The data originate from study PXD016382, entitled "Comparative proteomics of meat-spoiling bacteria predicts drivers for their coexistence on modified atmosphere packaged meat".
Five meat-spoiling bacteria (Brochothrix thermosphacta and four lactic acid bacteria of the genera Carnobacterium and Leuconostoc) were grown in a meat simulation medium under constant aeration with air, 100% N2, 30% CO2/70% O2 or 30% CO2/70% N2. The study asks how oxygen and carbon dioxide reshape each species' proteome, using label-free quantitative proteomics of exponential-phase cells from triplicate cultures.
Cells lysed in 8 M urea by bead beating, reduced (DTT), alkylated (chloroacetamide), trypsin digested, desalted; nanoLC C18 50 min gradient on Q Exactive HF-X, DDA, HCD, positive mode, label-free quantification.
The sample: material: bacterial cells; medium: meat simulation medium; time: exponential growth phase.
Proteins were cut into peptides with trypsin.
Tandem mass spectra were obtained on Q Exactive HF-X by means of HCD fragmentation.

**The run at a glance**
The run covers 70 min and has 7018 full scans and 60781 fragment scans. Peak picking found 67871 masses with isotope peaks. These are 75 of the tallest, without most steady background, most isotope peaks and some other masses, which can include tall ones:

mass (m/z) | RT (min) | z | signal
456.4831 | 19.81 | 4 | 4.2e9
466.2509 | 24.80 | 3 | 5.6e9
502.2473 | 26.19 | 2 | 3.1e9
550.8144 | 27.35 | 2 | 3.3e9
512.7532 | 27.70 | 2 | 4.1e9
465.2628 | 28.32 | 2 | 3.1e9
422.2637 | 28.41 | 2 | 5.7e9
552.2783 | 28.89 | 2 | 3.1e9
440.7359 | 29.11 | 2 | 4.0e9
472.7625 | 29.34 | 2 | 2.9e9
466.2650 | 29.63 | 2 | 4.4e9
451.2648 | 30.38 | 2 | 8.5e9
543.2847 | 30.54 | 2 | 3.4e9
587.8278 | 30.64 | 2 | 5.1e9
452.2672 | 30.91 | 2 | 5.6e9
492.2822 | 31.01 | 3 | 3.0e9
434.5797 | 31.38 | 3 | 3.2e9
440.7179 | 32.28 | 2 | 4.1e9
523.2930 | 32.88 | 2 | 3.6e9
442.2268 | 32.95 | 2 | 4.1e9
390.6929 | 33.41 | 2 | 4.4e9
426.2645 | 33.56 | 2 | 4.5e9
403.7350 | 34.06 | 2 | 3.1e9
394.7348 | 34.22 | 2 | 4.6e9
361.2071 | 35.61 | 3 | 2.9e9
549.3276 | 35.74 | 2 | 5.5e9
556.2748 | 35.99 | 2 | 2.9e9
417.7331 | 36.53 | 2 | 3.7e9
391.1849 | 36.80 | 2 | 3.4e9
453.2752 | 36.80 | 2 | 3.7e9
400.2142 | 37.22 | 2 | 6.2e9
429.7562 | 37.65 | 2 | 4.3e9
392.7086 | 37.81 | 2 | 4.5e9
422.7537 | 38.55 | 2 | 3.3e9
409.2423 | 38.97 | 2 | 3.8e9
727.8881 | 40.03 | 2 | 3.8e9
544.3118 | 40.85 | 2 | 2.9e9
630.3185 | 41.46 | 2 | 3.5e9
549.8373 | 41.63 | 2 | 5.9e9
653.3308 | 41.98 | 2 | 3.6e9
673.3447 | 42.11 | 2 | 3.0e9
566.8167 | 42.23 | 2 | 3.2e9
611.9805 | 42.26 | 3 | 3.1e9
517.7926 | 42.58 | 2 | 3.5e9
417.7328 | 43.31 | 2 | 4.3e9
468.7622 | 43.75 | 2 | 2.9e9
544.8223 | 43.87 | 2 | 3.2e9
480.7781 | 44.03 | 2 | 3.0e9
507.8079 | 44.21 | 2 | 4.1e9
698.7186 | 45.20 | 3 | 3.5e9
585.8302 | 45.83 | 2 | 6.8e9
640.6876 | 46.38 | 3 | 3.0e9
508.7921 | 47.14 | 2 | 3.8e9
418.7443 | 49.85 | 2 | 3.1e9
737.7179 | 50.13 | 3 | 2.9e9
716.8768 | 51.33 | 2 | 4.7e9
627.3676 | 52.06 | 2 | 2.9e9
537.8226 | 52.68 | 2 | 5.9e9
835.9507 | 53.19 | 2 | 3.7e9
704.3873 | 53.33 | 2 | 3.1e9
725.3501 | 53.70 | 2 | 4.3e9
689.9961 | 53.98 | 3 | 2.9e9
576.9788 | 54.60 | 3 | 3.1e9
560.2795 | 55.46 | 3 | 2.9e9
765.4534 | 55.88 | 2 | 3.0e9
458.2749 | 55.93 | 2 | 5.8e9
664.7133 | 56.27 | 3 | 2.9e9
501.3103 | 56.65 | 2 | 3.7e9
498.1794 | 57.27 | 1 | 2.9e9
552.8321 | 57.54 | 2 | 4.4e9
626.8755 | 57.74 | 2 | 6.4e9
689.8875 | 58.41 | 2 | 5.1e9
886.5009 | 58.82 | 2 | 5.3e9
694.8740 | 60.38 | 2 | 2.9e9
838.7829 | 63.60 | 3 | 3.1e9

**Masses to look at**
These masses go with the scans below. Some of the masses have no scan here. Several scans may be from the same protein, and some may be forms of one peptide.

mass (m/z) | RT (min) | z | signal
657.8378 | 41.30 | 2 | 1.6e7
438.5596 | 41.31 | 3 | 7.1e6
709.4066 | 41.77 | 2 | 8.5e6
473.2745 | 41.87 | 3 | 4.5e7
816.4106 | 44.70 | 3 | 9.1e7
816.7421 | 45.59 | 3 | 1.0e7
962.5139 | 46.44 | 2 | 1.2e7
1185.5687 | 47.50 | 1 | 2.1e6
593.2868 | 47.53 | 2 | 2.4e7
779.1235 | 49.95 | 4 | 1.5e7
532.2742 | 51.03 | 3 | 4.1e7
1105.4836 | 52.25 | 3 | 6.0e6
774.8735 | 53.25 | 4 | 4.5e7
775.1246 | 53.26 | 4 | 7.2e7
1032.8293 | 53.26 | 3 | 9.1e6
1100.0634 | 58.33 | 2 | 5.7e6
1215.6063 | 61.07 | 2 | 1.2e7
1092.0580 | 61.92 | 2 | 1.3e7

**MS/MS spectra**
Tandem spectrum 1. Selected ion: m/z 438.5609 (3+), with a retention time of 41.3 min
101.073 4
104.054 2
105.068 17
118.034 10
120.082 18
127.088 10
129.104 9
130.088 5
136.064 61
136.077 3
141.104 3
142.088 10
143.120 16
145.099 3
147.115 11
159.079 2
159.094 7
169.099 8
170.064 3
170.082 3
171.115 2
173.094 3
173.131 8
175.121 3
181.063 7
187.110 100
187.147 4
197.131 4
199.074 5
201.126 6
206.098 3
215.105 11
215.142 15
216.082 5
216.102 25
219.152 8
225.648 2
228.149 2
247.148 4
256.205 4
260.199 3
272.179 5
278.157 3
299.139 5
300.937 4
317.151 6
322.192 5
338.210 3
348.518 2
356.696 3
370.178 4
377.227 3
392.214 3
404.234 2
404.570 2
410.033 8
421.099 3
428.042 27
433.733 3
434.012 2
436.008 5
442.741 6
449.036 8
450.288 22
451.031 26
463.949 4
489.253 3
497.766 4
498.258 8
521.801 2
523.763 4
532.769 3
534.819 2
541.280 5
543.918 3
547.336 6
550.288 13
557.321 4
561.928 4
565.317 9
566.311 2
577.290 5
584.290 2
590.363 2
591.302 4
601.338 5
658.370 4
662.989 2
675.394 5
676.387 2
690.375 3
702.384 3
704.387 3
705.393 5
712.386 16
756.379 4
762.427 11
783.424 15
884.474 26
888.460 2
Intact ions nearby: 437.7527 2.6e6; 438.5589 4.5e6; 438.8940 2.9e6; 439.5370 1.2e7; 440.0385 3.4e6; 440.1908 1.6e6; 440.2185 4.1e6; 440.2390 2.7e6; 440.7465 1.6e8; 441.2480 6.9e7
Assignment: DVSQTAFDFRK (confidence 99%)
From: Maltose epimerase (KIJ07_03305, A0ABS7V249)
Assignments: immonium Q at 101.073; immonium F at 120.082; y1-H2O at 129.104; y1-NH3 at 130.088; y1 at 147.115; a2 at 187.110; b2 at 215.105; y3^2 at 225.648; int SQT-H2O at 299.139; int SQT at 317.151; y5^2 at 356.696; y6^2 at 392.214; y7-H2O^2 at 433.733; y7^2 at 442.741; y3 at 450.288; y8-H2O^2 at 497.766; y8-NH3^2 at 498.258; y9-H2O^2 at 541.280; y9^2 at 550.288; y4 at 565.317; y5 at 712.386; y6 at 783.424; y7 at 884.474

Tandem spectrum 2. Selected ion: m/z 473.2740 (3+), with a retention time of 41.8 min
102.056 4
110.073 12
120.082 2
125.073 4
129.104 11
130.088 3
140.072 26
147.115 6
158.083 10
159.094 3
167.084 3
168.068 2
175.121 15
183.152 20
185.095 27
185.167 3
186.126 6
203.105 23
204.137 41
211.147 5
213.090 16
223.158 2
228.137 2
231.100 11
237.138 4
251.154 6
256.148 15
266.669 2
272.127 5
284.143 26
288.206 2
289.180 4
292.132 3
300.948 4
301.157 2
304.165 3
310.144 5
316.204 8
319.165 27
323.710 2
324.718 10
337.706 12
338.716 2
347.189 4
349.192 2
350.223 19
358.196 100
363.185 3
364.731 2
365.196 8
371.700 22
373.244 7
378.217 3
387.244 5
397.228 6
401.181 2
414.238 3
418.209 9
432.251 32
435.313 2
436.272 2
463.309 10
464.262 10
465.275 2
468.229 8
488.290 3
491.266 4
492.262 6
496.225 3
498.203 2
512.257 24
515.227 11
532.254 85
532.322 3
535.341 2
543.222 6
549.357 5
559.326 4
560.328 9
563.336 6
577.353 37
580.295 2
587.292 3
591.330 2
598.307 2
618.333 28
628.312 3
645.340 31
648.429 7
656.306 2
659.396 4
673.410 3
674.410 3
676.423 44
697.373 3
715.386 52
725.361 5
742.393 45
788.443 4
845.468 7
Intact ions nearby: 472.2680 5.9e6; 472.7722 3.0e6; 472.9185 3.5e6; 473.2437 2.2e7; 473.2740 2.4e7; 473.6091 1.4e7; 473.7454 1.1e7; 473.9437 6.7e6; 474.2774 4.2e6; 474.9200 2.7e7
Assignment: IVHLNVPINNER (confidence 99%)
From: Maltose epimerase (KIJ07_03305, A0ABS7V249)
Assignments: immonium E at 102.056; immonium H at 110.073; y1 at 175.121; a2 at 185.167; b5^2 at 289.180; y2 at 304.165; b6^2 at 338.716; b3 at 350.223; y6-NH3^2 at 363.185; int HLN at 365.196; y6^2 at 371.700; b7^2 at 387.244; y3-NH3 at 401.181; y3 at 418.209; a4 at 435.313; b4 at 463.309; y4-NH3 at 515.227; y4 at 532.254; a5 at 549.357; b5-NH3 at 560.328; b5 at 577.353; y5-NH3 at 628.312; y5 at 645.340; a6 at 648.429; b6-NH3 at 659.396; b6 at 676.423; y6-NH3 at 725.361; y6 at 742.393

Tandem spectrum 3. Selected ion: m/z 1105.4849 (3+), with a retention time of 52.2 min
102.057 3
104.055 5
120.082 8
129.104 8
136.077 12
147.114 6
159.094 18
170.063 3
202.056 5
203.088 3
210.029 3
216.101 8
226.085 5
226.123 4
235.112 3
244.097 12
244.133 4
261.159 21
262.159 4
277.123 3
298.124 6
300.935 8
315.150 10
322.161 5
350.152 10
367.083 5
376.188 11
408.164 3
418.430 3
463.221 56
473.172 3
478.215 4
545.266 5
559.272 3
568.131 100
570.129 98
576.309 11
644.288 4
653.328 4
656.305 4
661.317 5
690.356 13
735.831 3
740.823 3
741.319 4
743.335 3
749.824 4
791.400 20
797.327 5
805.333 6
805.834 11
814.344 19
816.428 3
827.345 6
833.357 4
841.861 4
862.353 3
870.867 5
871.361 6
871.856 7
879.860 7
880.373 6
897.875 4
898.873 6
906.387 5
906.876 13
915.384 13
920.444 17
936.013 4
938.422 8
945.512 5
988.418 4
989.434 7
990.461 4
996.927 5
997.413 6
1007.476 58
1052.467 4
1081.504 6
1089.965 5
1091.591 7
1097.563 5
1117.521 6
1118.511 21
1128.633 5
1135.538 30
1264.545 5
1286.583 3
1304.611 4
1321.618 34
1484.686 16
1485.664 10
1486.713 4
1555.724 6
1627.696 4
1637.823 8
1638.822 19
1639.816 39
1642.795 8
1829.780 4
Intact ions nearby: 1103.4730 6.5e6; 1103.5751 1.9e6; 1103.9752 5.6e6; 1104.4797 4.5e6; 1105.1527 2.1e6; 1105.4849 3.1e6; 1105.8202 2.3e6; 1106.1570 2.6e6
Assignment: NENDNTLHGGPDSFEMAYWQSETNISDNK via the M+1 peak (confidence 90%)
From: Maltose epimerase (KIJ07_03305, A0ABS7V249)
Assignments: immonium E at 102.057; immonium M at 104.055; immonium F at 120.082; y1-H2O at 129.104; immonium Y at 136.077; y1 at 147.114; immonium W at 159.094; int MA at 203.088; a2 at 216.101; b2-H2O at 226.085; int SF at 235.112; b2 at 244.097; y2-NH3 at 244.133; y2 at 261.159; int FE at 277.123; int WQ at 315.150; int YW-CO at 322.161; int YW at 350.152; y3 at 376.188; int FEM at 408.164; y4 at 463.221; b4 at 473.172; int YWQ at 478.215; y5 at 576.309; y11^2 at 661.317; y6 at 690.356; b14-H2O^2 at 740.823; b14-H2O^2 13C at 741.319; b14^2 at 749.824; y7 at 791.400; b15-H2O^2 at 805.333; b15-NH3^2 at 805.834; b15^2 at 814.344; b16-H2O^2 at 870.867; b16-NH3^2 at 871.361; b16-NH3^2 13C at 871.856; b16^2 at 879.860; b17-H2O^2 at 906.387; b17-NH3^2 at 906.876; b17^2 at 915.384; y8 at 920.444; b18^2 at 996.927; y9 at 1007.476; b19^2 at 1089.965; y10-H2O at 1117.521; y10-NH3 at 1118.511; y10 at 1135.538; b12 at 1264.545; y11 at 1321.618; y12 at 1484.686; y13 at 1555.724; b15 at 1627.696; b17 at 1829.780

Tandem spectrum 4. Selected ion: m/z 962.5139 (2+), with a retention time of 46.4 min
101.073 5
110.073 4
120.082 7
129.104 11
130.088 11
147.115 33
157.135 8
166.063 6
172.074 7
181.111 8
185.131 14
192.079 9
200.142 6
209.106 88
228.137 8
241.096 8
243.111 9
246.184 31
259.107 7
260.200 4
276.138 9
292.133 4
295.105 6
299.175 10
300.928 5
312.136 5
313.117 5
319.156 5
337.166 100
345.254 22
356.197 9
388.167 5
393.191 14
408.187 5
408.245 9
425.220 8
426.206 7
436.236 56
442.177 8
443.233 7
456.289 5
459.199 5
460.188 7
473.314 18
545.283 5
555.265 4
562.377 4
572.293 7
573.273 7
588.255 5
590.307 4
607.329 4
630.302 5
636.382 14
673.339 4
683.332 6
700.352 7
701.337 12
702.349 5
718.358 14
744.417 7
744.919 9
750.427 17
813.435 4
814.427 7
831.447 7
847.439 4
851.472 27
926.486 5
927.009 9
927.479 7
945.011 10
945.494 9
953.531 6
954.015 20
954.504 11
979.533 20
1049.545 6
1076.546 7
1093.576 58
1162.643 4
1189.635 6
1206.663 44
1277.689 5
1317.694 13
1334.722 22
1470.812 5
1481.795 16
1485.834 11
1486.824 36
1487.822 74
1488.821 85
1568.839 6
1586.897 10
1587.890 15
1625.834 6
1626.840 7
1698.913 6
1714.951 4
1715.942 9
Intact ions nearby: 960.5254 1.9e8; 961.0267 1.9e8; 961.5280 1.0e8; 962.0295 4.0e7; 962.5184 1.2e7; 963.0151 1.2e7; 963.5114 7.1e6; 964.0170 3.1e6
Assignment: IANGSFQLNQTNYQVVK (confidence 99%)
From: a variant or close relative of Maltose epimerase (KIJ07_03305, A0ABS7V249)
Assignments: immonium Q at 101.073; immonium F at 120.082; y1-H2O at 129.104; y1-NH3 at 130.088; y1 at 147.115; a2 at 157.135; b2 at 185.131; int NGS-H2O at 241.096; int ANG at 243.111; y2 at 246.184; int NGS at 259.107; int GSF at 292.133; b3 at 299.175; y3 at 345.254; b4 at 356.197; b5-H2O at 425.220; b5-NH3 at 426.206; b5 at 443.233; y4-NH3 at 456.289; y4 at 473.314; b6-H2O at 572.293; b6-NH3 at 573.273; y5 at 636.382; b7-H2O at 700.352; b7-NH3 at 701.337; b7 at 718.358; y6 at 750.427; b8-H2O at 813.435; b8-NH3 at 814.427; b8 at 831.447; y7 at 851.472; b9-H2O at 927.479; b9 at 945.494; y8 at 979.533; y9-NH3 at 1076.546; y9 at 1093.576; y10-NH3 at 1189.635; y10 at 1206.663; y11-NH3 at 1317.694; y11 at 1334.722; y12 at 1481.795; y13 at 1568.839; y14 at 1625.834; y14 13C at 1626.840

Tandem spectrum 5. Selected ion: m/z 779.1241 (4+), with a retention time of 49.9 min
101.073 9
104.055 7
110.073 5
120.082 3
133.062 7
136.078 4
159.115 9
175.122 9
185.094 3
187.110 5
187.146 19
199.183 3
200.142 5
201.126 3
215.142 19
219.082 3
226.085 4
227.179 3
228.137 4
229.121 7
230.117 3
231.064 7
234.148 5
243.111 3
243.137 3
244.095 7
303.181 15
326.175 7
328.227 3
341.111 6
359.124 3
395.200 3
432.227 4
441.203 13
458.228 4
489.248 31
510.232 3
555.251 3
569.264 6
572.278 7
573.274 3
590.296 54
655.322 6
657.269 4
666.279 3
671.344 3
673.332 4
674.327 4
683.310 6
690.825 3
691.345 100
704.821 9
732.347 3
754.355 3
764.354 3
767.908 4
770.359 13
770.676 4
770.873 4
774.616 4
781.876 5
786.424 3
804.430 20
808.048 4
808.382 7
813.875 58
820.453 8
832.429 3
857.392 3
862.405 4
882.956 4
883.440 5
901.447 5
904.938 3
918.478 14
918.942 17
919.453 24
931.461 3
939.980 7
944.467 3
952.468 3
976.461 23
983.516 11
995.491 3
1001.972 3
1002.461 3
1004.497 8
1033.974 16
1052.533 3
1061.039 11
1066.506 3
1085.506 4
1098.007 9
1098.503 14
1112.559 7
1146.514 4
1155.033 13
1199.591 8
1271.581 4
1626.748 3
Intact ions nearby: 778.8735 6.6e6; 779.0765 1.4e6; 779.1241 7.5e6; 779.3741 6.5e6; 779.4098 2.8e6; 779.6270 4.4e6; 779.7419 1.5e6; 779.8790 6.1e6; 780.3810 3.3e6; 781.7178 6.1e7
Assignment: SVADHM(+15.99)LSIDADHFAPLDDQNLTTGEQR via the M+1 peak (confidence 98%)
From: Maltose epimerase (KIJ07_03305, A0ABS7V249)
Assignments: immonium Q at 101.073; immonium M at 104.055; immonium H at 110.073; immonium F at 120.082; a2 at 159.115; y1 at 175.122; b2 at 187.110; int LT-CO at 187.146; int NL-CO at 200.142; int LS at 201.126; int LT at 215.142; int NL at 228.137; int ID at 229.121; int DD at 231.064; int QN at 243.111; int DQ at 244.095; y2 at 303.181; int PLD at 326.175; int DDQ at 359.124; y3 at 432.227; int PLDD at 441.203; y4 at 489.248; b5 at 510.232; int PLDDQ at 569.264; y5-NH3 at 573.274; y5 at 590.296; b6 at 657.269; y6-H2O at 673.332; y6-NH3 at 674.327; int PLDDQN at 683.310; y6 at 691.345; b13^2 at 704.821; y26^4 at 732.347; b7 at 770.359; y14-NH3^2 at 770.873; parent-NH3^4 at 774.616; y7-H2O at 786.424; y7 at 804.430; b22^3 at 808.048; b22^3 13C at 808.382; b15^2 at 813.875; b8 at 857.392; b16^2 at 862.405; y8-NH3 at 901.447; y8 at 918.478; b17^2 at 918.942; b9-H2O at 952.468; b18^2 at 976.461; b19^2 at 1033.974; b10 at 1085.506; b20^2 at 1098.007; b20^2 13C at 1098.503; b21-NH3^2 at 1146.514; b21^2 at 1155.033; b12 at 1271.581; b15 at 1626.748

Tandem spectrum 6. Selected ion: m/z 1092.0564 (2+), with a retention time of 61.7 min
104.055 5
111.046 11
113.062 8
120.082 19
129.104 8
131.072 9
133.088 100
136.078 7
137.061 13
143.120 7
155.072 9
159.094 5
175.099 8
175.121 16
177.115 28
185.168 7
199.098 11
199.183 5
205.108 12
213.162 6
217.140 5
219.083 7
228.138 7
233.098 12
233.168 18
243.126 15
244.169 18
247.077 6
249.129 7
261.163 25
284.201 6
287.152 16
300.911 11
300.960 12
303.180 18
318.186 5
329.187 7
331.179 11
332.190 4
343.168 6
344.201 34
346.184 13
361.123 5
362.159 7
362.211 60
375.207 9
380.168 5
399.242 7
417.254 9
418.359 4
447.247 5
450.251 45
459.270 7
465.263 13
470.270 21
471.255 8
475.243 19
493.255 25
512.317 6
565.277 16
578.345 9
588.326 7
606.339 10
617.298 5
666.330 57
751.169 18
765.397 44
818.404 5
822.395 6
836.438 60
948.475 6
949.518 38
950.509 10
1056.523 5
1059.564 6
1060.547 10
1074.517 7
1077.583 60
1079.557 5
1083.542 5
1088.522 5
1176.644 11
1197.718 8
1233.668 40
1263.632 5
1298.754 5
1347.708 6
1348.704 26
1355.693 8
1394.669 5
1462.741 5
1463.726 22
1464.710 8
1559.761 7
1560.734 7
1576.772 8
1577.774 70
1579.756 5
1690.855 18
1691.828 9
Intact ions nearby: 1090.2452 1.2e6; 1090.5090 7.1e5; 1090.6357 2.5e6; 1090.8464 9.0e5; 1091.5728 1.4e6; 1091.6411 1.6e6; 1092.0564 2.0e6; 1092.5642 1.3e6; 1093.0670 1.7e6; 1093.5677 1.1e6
Assignment: LFTMINDDGVQLAVTDFGAR (confidence 99%)
From: Maltose epimerase (KIJ07_03305, A0ABS7V249)
Assignments: immonium M at 104.055; immonium F at 120.082; y1 at 175.121; int IN at 228.138; int TM at 233.098; a2 at 233.168; b2 at 261.163; int LAV at 284.201; y3 at 303.180; int IND at 343.168; b3-H2O at 344.201; int TMI at 346.184; int FTM-H2O at 362.159; b3 at 362.211; int FTM at 380.168; y4 at 450.251; b4-H2O at 475.243; b4 at 493.255; y5 at 565.277; a5 at 578.345; b5-H2O at 588.326; b5 at 606.339; y6 at 666.330; y7 at 765.397; y8 at 836.438; y9 at 949.518; y10-H2O at 1059.564; y10-NH3 at 1060.547; y10 at 1077.583; parent-NH3^2 at 1083.542; b10-H2O at 1088.522; y11 at 1176.644; y12 at 1233.668; y13 at 1348.704; y14 at 1463.726; y15-H2O at 1559.761; y15-NH3 at 1560.734; y15 at 1577.774; y16 at 1690.855

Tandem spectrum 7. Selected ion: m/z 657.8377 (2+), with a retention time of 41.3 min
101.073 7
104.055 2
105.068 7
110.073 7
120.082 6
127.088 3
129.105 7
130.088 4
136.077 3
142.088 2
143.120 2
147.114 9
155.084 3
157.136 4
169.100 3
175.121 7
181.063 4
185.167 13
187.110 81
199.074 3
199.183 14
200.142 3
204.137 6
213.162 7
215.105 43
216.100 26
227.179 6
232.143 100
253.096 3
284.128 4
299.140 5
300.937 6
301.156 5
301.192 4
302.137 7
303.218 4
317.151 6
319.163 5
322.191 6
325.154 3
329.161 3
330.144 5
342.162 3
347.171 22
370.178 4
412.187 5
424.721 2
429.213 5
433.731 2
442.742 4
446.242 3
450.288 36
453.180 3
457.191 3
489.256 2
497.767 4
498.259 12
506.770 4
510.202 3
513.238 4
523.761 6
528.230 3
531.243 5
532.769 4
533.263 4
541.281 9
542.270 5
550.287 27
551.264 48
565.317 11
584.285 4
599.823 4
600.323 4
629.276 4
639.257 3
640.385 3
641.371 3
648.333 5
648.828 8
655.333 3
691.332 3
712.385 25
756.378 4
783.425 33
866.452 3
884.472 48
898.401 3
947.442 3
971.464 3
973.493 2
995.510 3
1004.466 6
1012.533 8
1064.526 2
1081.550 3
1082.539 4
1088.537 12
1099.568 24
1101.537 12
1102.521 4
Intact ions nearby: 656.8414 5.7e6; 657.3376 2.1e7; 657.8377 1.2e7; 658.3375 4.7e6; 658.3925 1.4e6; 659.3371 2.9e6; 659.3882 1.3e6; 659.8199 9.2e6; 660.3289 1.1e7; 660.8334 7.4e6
Assignment: DVSQTAFDFRK via the M+1 peak (confidence 99%)
From: Maltose epimerase (KIJ07_03305, A0ABS7V249)
Assignments: immonium Q at 101.073; immonium F at 120.082; y1-H2O at 129.105; y1-NH3 at 130.088; y1 at 147.114; a2 at 187.110; b2 at 215.105; int SQ at 216.100; b3-H2O at 284.128; int SQT-H2O at 299.140; int QTA at 301.156; b3 at 302.137; y2 at 303.218; int SQT at 317.151; b4-H2O at 412.187; y7-H2O^2 at 433.731; y7^2 at 442.742; y3 at 450.288; y8-H2O^2 at 497.767; y8-NH3^2 at 498.259; y8^2 at 506.770; b5-H2O at 513.238; b5 at 531.243; y9-H2O^2 at 541.281; y9^2 at 550.287; y4 at 565.317; b10^2 at 584.285; y10^2 at 599.823; y10^2 13C at 600.323; parent-H2O^2 at 648.333; parent-NH3^2 at 648.828; y5 at 712.385; y6 at 783.425; y7 at 884.472; y8-NH3 at 995.510; y8 at 1012.533; y9-H2O at 1081.550; y9-NH3 at 1082.539; y9 at 1099.568

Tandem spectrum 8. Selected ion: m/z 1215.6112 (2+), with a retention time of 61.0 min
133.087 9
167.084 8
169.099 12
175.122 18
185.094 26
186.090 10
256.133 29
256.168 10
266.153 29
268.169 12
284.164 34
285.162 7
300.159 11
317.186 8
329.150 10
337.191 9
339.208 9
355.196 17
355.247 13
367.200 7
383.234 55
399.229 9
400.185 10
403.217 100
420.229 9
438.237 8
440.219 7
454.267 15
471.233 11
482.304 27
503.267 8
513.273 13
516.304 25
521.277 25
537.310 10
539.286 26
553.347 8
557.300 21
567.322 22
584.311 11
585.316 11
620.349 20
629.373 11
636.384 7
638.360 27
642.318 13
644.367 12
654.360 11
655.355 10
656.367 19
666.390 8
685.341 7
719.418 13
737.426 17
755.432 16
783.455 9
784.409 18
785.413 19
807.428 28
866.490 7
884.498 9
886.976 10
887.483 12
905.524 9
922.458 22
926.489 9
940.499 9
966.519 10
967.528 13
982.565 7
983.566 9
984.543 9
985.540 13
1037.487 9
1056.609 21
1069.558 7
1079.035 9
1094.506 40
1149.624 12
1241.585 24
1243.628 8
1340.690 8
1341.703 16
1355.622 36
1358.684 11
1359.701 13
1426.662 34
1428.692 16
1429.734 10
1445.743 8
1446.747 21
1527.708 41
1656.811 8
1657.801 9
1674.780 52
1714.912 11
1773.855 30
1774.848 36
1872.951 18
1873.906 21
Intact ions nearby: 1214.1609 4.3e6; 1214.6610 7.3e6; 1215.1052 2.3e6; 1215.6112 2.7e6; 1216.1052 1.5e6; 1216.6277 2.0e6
Assignment: TTAPSVVVFTANFGDDYQLPMR via the M+1 peak (confidence 99%)
From: a variant or close relative of Maltose epimerase (KIJ07_03305, A0ABS7V249)
Assignments: int AP at 169.099; y1 at 175.122; b2-H2O at 185.094; int AN at 186.090; b3-H2O at 256.133; int PSV-H2O at 266.153; int PSV at 284.164; int QLP at 339.208; int PSVV at 383.234; y3 at 403.217; b5-H2O at 440.219; int PSVVV at 482.304; y4 at 516.304; b6-H2O at 539.286; b6 at 557.300; int PSVVVF at 629.373; b7-H2O at 638.360; y5 at 644.367; b7 at 656.367; b8-H2O at 737.426; b8 at 755.432; y6 at 807.428; b9-H2O at 884.498; y7 at 922.458; b10-H2O at 985.540; y8 at 1037.487; y9 at 1094.506; y10 at 1241.585; y11 at 1355.622; y12 at 1426.662; y13 at 1527.708; y14 at 1674.780; y15 at 1773.855; y15 13C at 1774.848

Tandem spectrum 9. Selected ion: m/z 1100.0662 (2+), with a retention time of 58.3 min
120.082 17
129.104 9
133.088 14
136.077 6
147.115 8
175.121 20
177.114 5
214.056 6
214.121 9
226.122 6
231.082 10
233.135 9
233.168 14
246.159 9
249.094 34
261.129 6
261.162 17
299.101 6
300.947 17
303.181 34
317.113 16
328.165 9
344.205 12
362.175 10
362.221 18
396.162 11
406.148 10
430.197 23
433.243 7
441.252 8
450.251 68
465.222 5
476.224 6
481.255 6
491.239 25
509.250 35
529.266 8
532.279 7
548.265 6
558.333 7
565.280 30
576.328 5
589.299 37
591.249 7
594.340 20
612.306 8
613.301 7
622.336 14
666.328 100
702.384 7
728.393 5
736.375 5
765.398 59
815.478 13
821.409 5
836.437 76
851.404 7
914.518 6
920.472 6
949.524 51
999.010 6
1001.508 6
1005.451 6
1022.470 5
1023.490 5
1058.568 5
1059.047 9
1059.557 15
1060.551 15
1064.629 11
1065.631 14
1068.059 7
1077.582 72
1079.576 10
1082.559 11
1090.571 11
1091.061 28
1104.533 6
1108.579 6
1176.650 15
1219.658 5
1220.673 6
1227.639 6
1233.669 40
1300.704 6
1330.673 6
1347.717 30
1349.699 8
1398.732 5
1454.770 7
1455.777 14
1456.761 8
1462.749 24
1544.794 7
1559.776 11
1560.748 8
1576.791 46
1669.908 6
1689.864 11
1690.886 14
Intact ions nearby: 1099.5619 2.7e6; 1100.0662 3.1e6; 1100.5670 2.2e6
Against scan 6, this peptide measures about 16.02 Da heavier. Shared peaks include that scan's y5, y6, y7, y8, y9, y10, y11 and y12.
Assignment: LFTM(+15.99)INDDGVQLAVTDFGAR (confidence 90%)
From: Maltose epimerase (KIJ07_03305, A0ABS7V249)
Assignments: immonium F at 120.082; y1 at 175.121; int TM(+15.99)-H2O at 231.082; int M(+15.99)I-CO at 233.135; a2 at 233.168; y2 at 246.159; int TM(+15.99) at 249.094; int M(+15.99)I at 261.129; b2 at 261.162; y3 at 303.181; b3-H2O at 344.205; int FTM(+15.99) at 396.162; y4 at 450.251; int TM(+15.99)IN at 476.224; a4 at 481.255; b4-H2O at 491.239; b4 at 509.250; b5-CH4SO at 558.333; y5 at 565.280; a5 at 594.340; b5 at 622.336; y6 at 666.328; b6 at 736.375; y7 at 765.398; y8 at 836.437; b7 at 851.404; y9 at 949.524; b9-H2O at 1005.451; y10-NH3 at 1060.551; parent-CH4SO^2 at 1068.059; y10 at 1077.582; y11 at 1176.650; y12 at 1233.669; y15-H2O at 1559.776; y15-NH3 at 1560.748

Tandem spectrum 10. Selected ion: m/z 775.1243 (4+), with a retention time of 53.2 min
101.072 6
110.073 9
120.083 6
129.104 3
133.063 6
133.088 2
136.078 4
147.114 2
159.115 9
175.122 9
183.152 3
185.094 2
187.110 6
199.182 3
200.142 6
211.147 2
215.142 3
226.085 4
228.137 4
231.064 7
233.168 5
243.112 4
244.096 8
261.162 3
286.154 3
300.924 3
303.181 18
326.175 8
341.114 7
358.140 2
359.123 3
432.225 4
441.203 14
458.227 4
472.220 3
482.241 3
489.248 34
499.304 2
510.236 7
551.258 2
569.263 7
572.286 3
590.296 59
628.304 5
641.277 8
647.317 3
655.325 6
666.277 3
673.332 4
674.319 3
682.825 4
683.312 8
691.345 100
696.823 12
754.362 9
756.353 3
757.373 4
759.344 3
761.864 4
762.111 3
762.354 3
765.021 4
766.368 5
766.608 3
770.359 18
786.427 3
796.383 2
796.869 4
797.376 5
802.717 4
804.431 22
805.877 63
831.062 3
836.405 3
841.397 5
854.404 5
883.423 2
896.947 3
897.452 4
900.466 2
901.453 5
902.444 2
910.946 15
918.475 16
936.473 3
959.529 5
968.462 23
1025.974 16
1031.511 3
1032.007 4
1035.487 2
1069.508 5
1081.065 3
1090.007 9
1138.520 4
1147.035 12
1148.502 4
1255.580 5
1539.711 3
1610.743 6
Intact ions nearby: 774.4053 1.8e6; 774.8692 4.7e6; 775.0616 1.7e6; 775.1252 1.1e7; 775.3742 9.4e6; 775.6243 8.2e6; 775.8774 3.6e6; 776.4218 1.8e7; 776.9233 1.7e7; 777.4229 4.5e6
Assignment: SVADHMLSIDADHFAPLDDQNLTTGEQR via the M+1 peak (confidence 99%)
From: Maltose epimerase (KIJ07_03305, A0ABS7V249)
Assignments: immonium Q at 101.072; immonium H at 110.073; immonium F at 120.083; a2 at 159.115; y1 at 175.122; int PL-CO at 183.152; b2 at 187.110; int NL-CO at 200.142; int PL at 211.147; int LT at 215.142; int NL at 228.137; int DD at 231.064; int QN at 243.112; int DQ at 244.096; y2-NH3 at 286.154; y2 at 303.181; int PLD at 326.175; int DQN at 358.140; int DDQ at 359.123; y3 at 432.225; int PLDD at 441.203; y4-NH3 at 472.220; a5 at 482.241; y4 at 489.248; b5 at 510.236; int PLDDQ at 569.263; y5-H2O at 572.286; y5 at 590.296; b6 at 641.277; y6-H2O at 673.332; y6-NH3 at 674.319; int PLDDQN at 683.312; y6 at 691.345; b13^2 at 696.823; b7 at 754.362; b21^3 at 765.021; b14^2 at 770.359; y7-H2O at 786.427; b15-H2O^2 at 796.869; b15-H2O^2 13C at 797.376; b22^3 at 802.717; y7 at 804.431; b15^2 at 805.877; b23^3 at 836.405; b8 at 841.397; b16^2 at 854.404; y8-H2O at 900.466; y8-NH3 at 901.453; b17^2 at 910.946; y8 at 918.475; b9-H2O at 936.473; b18^2 at 968.462; b19^2 at 1025.974; b10 at 1069.508; b20^2 at 1090.007; b21-NH3^2 at 1138.520; b21^2 at 1147.035; b12 at 1255.580; b14 at 1539.711; b15 at 1610.743

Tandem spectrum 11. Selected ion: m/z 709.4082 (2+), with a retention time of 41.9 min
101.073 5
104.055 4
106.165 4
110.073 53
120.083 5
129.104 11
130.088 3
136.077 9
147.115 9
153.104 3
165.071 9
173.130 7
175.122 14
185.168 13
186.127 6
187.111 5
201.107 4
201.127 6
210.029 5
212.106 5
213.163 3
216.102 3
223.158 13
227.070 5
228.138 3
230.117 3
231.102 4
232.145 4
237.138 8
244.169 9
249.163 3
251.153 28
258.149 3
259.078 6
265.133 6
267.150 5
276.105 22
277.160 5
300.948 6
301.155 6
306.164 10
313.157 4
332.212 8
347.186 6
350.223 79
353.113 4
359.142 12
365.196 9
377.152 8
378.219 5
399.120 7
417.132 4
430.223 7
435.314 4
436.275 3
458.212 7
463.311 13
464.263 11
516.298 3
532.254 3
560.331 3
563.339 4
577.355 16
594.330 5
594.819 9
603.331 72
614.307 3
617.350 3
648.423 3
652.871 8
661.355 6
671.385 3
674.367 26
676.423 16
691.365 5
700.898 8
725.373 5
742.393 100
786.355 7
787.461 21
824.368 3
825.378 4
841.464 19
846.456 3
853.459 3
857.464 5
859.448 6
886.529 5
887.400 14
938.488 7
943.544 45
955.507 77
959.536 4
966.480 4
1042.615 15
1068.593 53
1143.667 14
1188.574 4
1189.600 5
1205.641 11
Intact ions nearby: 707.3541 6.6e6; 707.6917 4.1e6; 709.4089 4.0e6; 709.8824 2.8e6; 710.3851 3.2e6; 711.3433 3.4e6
The same neutral mass as scan 2, in a different charge state and at about the same time. The peaks in common include scan 2's b3, b4, b5, b6, y1, y4 and y6.
Assignment: IVHLNVPINNER (confidence 99%)
From: Maltose epimerase (KIJ07_03305, A0ABS7V249)
Assignments: immonium H at 110.073; y1 at 175.122; a2 at 185.168; b2 at 213.163; int HL-CO at 223.158; int LN at 228.138; int VH at 237.138; int HL at 251.153; b3-H2O at 332.212; b3 at 350.223; int HLN at 365.196; a4 at 435.314; b4 at 463.311; y4 at 532.254; b5-NH3 at 560.331; b5 at 577.355; y10-H2O^2 at 594.330; y10-NH3^2 at 594.819; y10^2 at 603.331; a6 at 648.423; y11^2 at 652.871; b6 at 676.423; parent-NH3^2 at 700.898; y6-NH3 at 725.373; y6 at 742.393; y7 at 841.464; y8-NH3 at 938.488; y8 at 955.507; y9 at 1068.593
Looks chimeric with: M(+15.99)QTVGVIGTGNIGR (2+), giving y2 at 232.145; b2 at 276.105; b3 at 377.152; y5 at 516.298; y7 at 674.367; y10 at 943.544; y11 at 1042.615; y12 at 1143.667

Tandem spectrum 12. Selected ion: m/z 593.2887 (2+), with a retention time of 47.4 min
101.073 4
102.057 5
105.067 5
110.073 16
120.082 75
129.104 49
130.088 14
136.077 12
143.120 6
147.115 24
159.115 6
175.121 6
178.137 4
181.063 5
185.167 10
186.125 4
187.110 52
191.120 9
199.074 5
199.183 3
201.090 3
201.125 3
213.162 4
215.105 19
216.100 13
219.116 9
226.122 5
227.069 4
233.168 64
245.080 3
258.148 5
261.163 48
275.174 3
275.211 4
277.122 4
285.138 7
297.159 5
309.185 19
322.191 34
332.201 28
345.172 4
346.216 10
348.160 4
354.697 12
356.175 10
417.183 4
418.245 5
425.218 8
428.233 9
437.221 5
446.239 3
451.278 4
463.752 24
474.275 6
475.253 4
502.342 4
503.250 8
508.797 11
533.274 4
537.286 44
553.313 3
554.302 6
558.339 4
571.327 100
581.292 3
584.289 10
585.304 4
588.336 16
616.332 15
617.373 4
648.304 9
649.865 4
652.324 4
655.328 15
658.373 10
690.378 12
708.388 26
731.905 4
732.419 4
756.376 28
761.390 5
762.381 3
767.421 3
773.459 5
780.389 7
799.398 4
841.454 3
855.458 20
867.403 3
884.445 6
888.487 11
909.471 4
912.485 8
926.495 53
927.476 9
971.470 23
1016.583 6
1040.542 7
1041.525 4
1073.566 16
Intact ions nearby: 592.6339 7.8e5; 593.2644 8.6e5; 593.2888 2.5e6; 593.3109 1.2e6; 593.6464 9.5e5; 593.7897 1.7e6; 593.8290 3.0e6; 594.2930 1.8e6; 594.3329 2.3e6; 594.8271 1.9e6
Against scan 1, this peptide measures about 128.10 Da lighter. Recurring here: scan 1's b2. Shifted by that mass: that scan's y3 to 322.191 (y2 here), y4 to 437.221 (y3 here), y5 to 584.289 (y4 here), y6 to 655.328 (y5 here), y7 to 756.376 (y6 here).
Assignment: DVSQTAFDFR (confidence 99%)
From: Maltose epimerase (KIJ07_03305, A0ABS7V249)
Assignments: immonium Q at 101.073; immonium F at 120.082; y1 at 175.121; a2 at 187.110; b2 at 215.105; y2 at 322.191; y3 at 437.221; y4 at 584.289; y5 at 655.328; y6 at 756.376; y7-NH3 at 867.403; y7 at 884.445; y8 at 971.470

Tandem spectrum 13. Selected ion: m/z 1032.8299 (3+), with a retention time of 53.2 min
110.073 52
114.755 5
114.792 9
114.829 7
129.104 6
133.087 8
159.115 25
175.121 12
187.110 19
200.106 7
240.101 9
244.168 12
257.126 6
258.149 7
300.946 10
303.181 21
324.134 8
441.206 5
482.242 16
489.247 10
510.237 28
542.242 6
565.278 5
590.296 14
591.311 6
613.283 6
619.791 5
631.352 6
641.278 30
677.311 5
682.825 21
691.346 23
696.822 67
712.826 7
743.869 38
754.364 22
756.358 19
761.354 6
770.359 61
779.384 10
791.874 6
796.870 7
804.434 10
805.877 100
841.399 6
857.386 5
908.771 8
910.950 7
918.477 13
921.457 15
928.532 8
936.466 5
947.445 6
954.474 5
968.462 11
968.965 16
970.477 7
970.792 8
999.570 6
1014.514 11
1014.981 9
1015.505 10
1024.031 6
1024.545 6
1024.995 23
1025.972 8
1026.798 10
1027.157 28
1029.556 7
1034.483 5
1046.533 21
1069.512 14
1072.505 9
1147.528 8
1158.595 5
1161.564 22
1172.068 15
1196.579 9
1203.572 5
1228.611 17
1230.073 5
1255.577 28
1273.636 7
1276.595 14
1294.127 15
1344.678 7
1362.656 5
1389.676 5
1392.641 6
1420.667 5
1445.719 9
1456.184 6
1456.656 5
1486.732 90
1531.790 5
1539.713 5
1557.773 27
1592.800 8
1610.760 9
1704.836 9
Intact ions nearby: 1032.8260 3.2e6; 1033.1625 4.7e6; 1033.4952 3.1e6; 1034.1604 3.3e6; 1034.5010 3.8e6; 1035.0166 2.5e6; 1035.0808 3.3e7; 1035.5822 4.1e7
Assignment: SVADHMLSIDADHFAPLDDQNLTTGEQR (confidence 99%)
From: Maltose epimerase (KIJ07_03305, A0ABS7V249)
Assignments: immonium H at 110.073; a2 at 159.115; y1 at 175.121; b2 at 187.110; b3 at 258.149; y2 at 303.181; int ADH at 324.134; int PLDD at 441.206; a5 at 482.242; y4 at 489.247; b5 at 510.237; y5 at 590.296; a6 at 613.283; b6 at 641.278; y6 at 691.346; b13^2 at 696.822; y13^2 at 743.869; b7 at 754.364; b14-H2O^2 at 761.354; b14^2 at 770.359; y14^2 at 779.384; b15-H2O^2 at 796.870; y7 at 804.434; b15^2 at 805.877; b8 at 841.399; b17^2 at 910.950; y8 at 918.477; y16^2 at 921.457; b9-H2O at 936.466; b9 at 954.474; b18^2 at 968.462; b18^2 13C at 968.965; y26^3 at 970.792; b19^2 at 1025.972; parent-NH3^3 at 1027.157; y9 at 1046.533; b10 at 1069.512; y10 at 1161.564; y21^2 at 1172.068; b22^2 at 1203.572; y22^2 at 1228.611; b12 at 1255.577; y11 at 1276.595; y23^2 at 1294.127; y24^2 at 1362.656; y12 at 1389.676; b13 at 1392.641; y13 at 1486.732; b14 at 1539.713; y14 at 1557.773; b15 at 1610.760; y15 at 1704.836

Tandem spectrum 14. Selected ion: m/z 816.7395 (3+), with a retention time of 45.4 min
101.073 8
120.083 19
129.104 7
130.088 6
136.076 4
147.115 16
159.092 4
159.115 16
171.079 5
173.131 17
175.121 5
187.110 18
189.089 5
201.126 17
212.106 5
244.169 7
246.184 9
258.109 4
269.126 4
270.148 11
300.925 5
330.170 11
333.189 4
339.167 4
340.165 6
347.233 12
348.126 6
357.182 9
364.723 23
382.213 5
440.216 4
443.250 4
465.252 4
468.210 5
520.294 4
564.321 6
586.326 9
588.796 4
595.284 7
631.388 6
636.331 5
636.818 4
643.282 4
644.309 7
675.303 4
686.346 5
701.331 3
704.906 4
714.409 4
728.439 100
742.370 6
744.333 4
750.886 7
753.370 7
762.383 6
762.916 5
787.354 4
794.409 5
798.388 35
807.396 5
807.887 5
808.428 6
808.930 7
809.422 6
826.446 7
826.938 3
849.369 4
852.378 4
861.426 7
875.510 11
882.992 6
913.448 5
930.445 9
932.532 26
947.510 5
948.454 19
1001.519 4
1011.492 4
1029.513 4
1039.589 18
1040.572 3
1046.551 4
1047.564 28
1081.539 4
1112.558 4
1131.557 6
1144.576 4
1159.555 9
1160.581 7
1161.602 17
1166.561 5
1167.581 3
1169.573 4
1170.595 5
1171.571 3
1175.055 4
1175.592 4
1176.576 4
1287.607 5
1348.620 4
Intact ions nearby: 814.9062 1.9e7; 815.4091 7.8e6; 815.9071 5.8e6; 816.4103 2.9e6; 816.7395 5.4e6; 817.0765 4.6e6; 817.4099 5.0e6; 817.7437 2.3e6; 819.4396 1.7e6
Assignment: VSTSFTHTSPNQNN(+0.98)GFPGNLTVK (confidence 99%)
From: Maltose epimerase (KIJ07_03305, A0ABS7V249)
Assignments: immonium Q at 101.073; immonium F at 120.083; y1-H2O at 129.104; y1-NH3 at 130.088; y1 at 147.115; a2 at 159.115; int ST-H2O at 171.079; int TV-CO at 173.131; b2 at 187.110; int ST at 189.089; int TV at 201.126; int PN at 212.106; y2 at 246.184; int PGN at 269.126; b3-H2O at 270.148; int THT at 340.165; y3 at 347.233; b4-H2O at 357.182; y7^2 at 364.723; int PGNL at 382.213; y6 at 631.388; y12-H2O^2 at 636.331; y12-NH3^2 at 636.818; b12^2 at 644.309; b13^2 at 701.331; y7 at 728.439; y14-NH3^2 at 742.370; y14^2 at 750.886; b15^2 at 787.354; y15^2 at 794.409; b16-NH3^2 at 852.378; b8 at 861.426; y8 at 875.510; y17^2 at 913.448; b9-H2O at 930.445; y9 at 932.532; b9 at 948.454; y10 at 1047.564; y21^2 at 1131.557; y11-NH3 at 1144.576; b11 at 1159.555; y11 at 1161.602; y22-NH3^2 at 1166.561; b12 at 1287.607

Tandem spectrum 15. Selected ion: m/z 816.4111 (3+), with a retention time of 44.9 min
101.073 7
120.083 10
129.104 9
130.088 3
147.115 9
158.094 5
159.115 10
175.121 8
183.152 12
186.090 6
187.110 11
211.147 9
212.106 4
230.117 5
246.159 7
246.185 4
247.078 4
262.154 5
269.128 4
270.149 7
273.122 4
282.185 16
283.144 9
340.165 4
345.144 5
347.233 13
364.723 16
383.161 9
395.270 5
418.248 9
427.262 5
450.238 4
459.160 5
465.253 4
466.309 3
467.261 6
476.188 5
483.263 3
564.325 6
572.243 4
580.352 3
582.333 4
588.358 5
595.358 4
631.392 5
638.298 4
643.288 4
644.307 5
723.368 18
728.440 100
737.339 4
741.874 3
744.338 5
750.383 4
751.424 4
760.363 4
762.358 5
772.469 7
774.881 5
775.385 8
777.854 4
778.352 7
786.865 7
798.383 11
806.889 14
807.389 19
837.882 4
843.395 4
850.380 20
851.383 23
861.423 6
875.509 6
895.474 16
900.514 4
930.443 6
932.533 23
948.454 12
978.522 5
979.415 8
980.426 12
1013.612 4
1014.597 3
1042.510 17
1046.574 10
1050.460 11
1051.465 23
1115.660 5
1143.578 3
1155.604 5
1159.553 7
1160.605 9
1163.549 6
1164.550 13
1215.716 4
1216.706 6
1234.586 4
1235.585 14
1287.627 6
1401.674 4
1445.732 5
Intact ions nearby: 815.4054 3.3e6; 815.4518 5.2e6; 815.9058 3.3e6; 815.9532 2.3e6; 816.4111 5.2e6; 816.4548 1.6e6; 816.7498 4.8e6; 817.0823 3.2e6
Compared with scan 14, this peptide measures about 0.99 Da lighter. The peaks in common include that scan's y1, y2, y3, y6, y7, y7^2, y8 and y9. Shifted by that mass, divided by the ion's charge: scan 14's b15^2 to 786.865, y10 to 1046.574.
Assignment: VSTSFTHTSPNQNNGFPGNLTVK (confidence 99%)
From: Maltose epimerase (KIJ07_03305, A0ABS7V249)
Assignments: immonium Q at 101.073; immonium F at 120.083; y1-H2O at 129.104; y1-NH3 at 130.088; y1 at 147.115; a2 at 159.115; b2 at 187.110; y2 at 246.185; int PGN at 269.128; b3-H2O at 270.149; int THT at 340.165; y3 at 347.233; y7^2 at 364.723; int PGNLT at 483.263; int PGNLTV at 582.333; y6 at 631.392; b12^2 at 644.307; y7 at 728.440; y14-NH3^2 at 741.874; b15-H2O^2 at 777.854; b15-NH3^2 at 778.352; b15^2 at 786.865; b8 at 861.423; y8 at 875.509; b9-H2O at 930.443; y9 at 932.533; b9 at 948.454; y10 at 1046.574; b11 at 1159.553

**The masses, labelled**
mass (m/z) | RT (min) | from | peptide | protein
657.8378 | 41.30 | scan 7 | DVSQTAFDFRK via the M+1 peak | Maltose epimerase (A0ABS7V249)
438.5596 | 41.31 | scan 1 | DVSQTAFDFRK | Maltose epimerase (A0ABS7V249)
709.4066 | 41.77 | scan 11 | IVHLNVPINNER | Maltose epimerase (A0ABS7V249)
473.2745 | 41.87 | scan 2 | IVHLNVPINNER | Maltose epimerase (A0ABS7V249)
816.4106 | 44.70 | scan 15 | VSTSFTHTSPNQNNGFPGNLTVK | Maltose epimerase (A0ABS7V249)
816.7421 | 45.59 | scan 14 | VSTSFTHTSPNQNN(+0.98)GFPGNLTVK | Maltose epimerase (A0ABS7V249)
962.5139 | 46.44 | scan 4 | IANGSFQLNQTNYQVVK | a variant or close relative of Maltose epimerase (A0ABS7V249)
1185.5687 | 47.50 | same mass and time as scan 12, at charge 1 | DVSQTAFDFR | Maltose epimerase (A0ABS7V249)
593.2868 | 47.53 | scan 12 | DVSQTAFDFR | Maltose epimerase (A0ABS7V249)
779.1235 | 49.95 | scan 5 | SVADHM(+15.99)LSIDADHFAPLDDQNLTTGEQR via the M+1 peak | Maltose epimerase (A0ABS7V249)
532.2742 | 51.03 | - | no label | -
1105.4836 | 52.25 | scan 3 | NENDNTLHGGPDSFEMAYWQSETNISDNK via the M+1 peak | Maltose epimerase (A0ABS7V249)
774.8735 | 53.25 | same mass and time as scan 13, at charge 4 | SVADHMLSIDADHFAPLDDQNLTTGEQR | Maltose epimerase (A0ABS7V249)
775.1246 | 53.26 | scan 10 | SVADHMLSIDADHFAPLDDQNLTTGEQR via the M+1 peak | Maltose epimerase (A0ABS7V249)
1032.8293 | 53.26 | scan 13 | SVADHMLSIDADHFAPLDDQNLTTGEQR | Maltose epimerase (A0ABS7V249)
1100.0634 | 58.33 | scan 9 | LFTM(+15.99)INDDGVQLAVTDFGAR | Maltose epimerase (A0ABS7V249)
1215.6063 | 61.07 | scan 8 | TTAPSVVVFTANFGDDYQLPMR via the M+1 peak | a variant or close relative of Maltose epimerase (A0ABS7V249)
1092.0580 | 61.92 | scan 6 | LFTMINDDGVQLAVTDFGAR | Maltose epimerase (A0ABS7V249)

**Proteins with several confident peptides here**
- Scans 1, 2, 3, 4, 5, 6, 7, 8, 9, 10, 11, 12, 13, 14 and 15: 9 peptides of Maltose epimerase (KIJ07_03305, A0ABS7V249) or of its close relatives.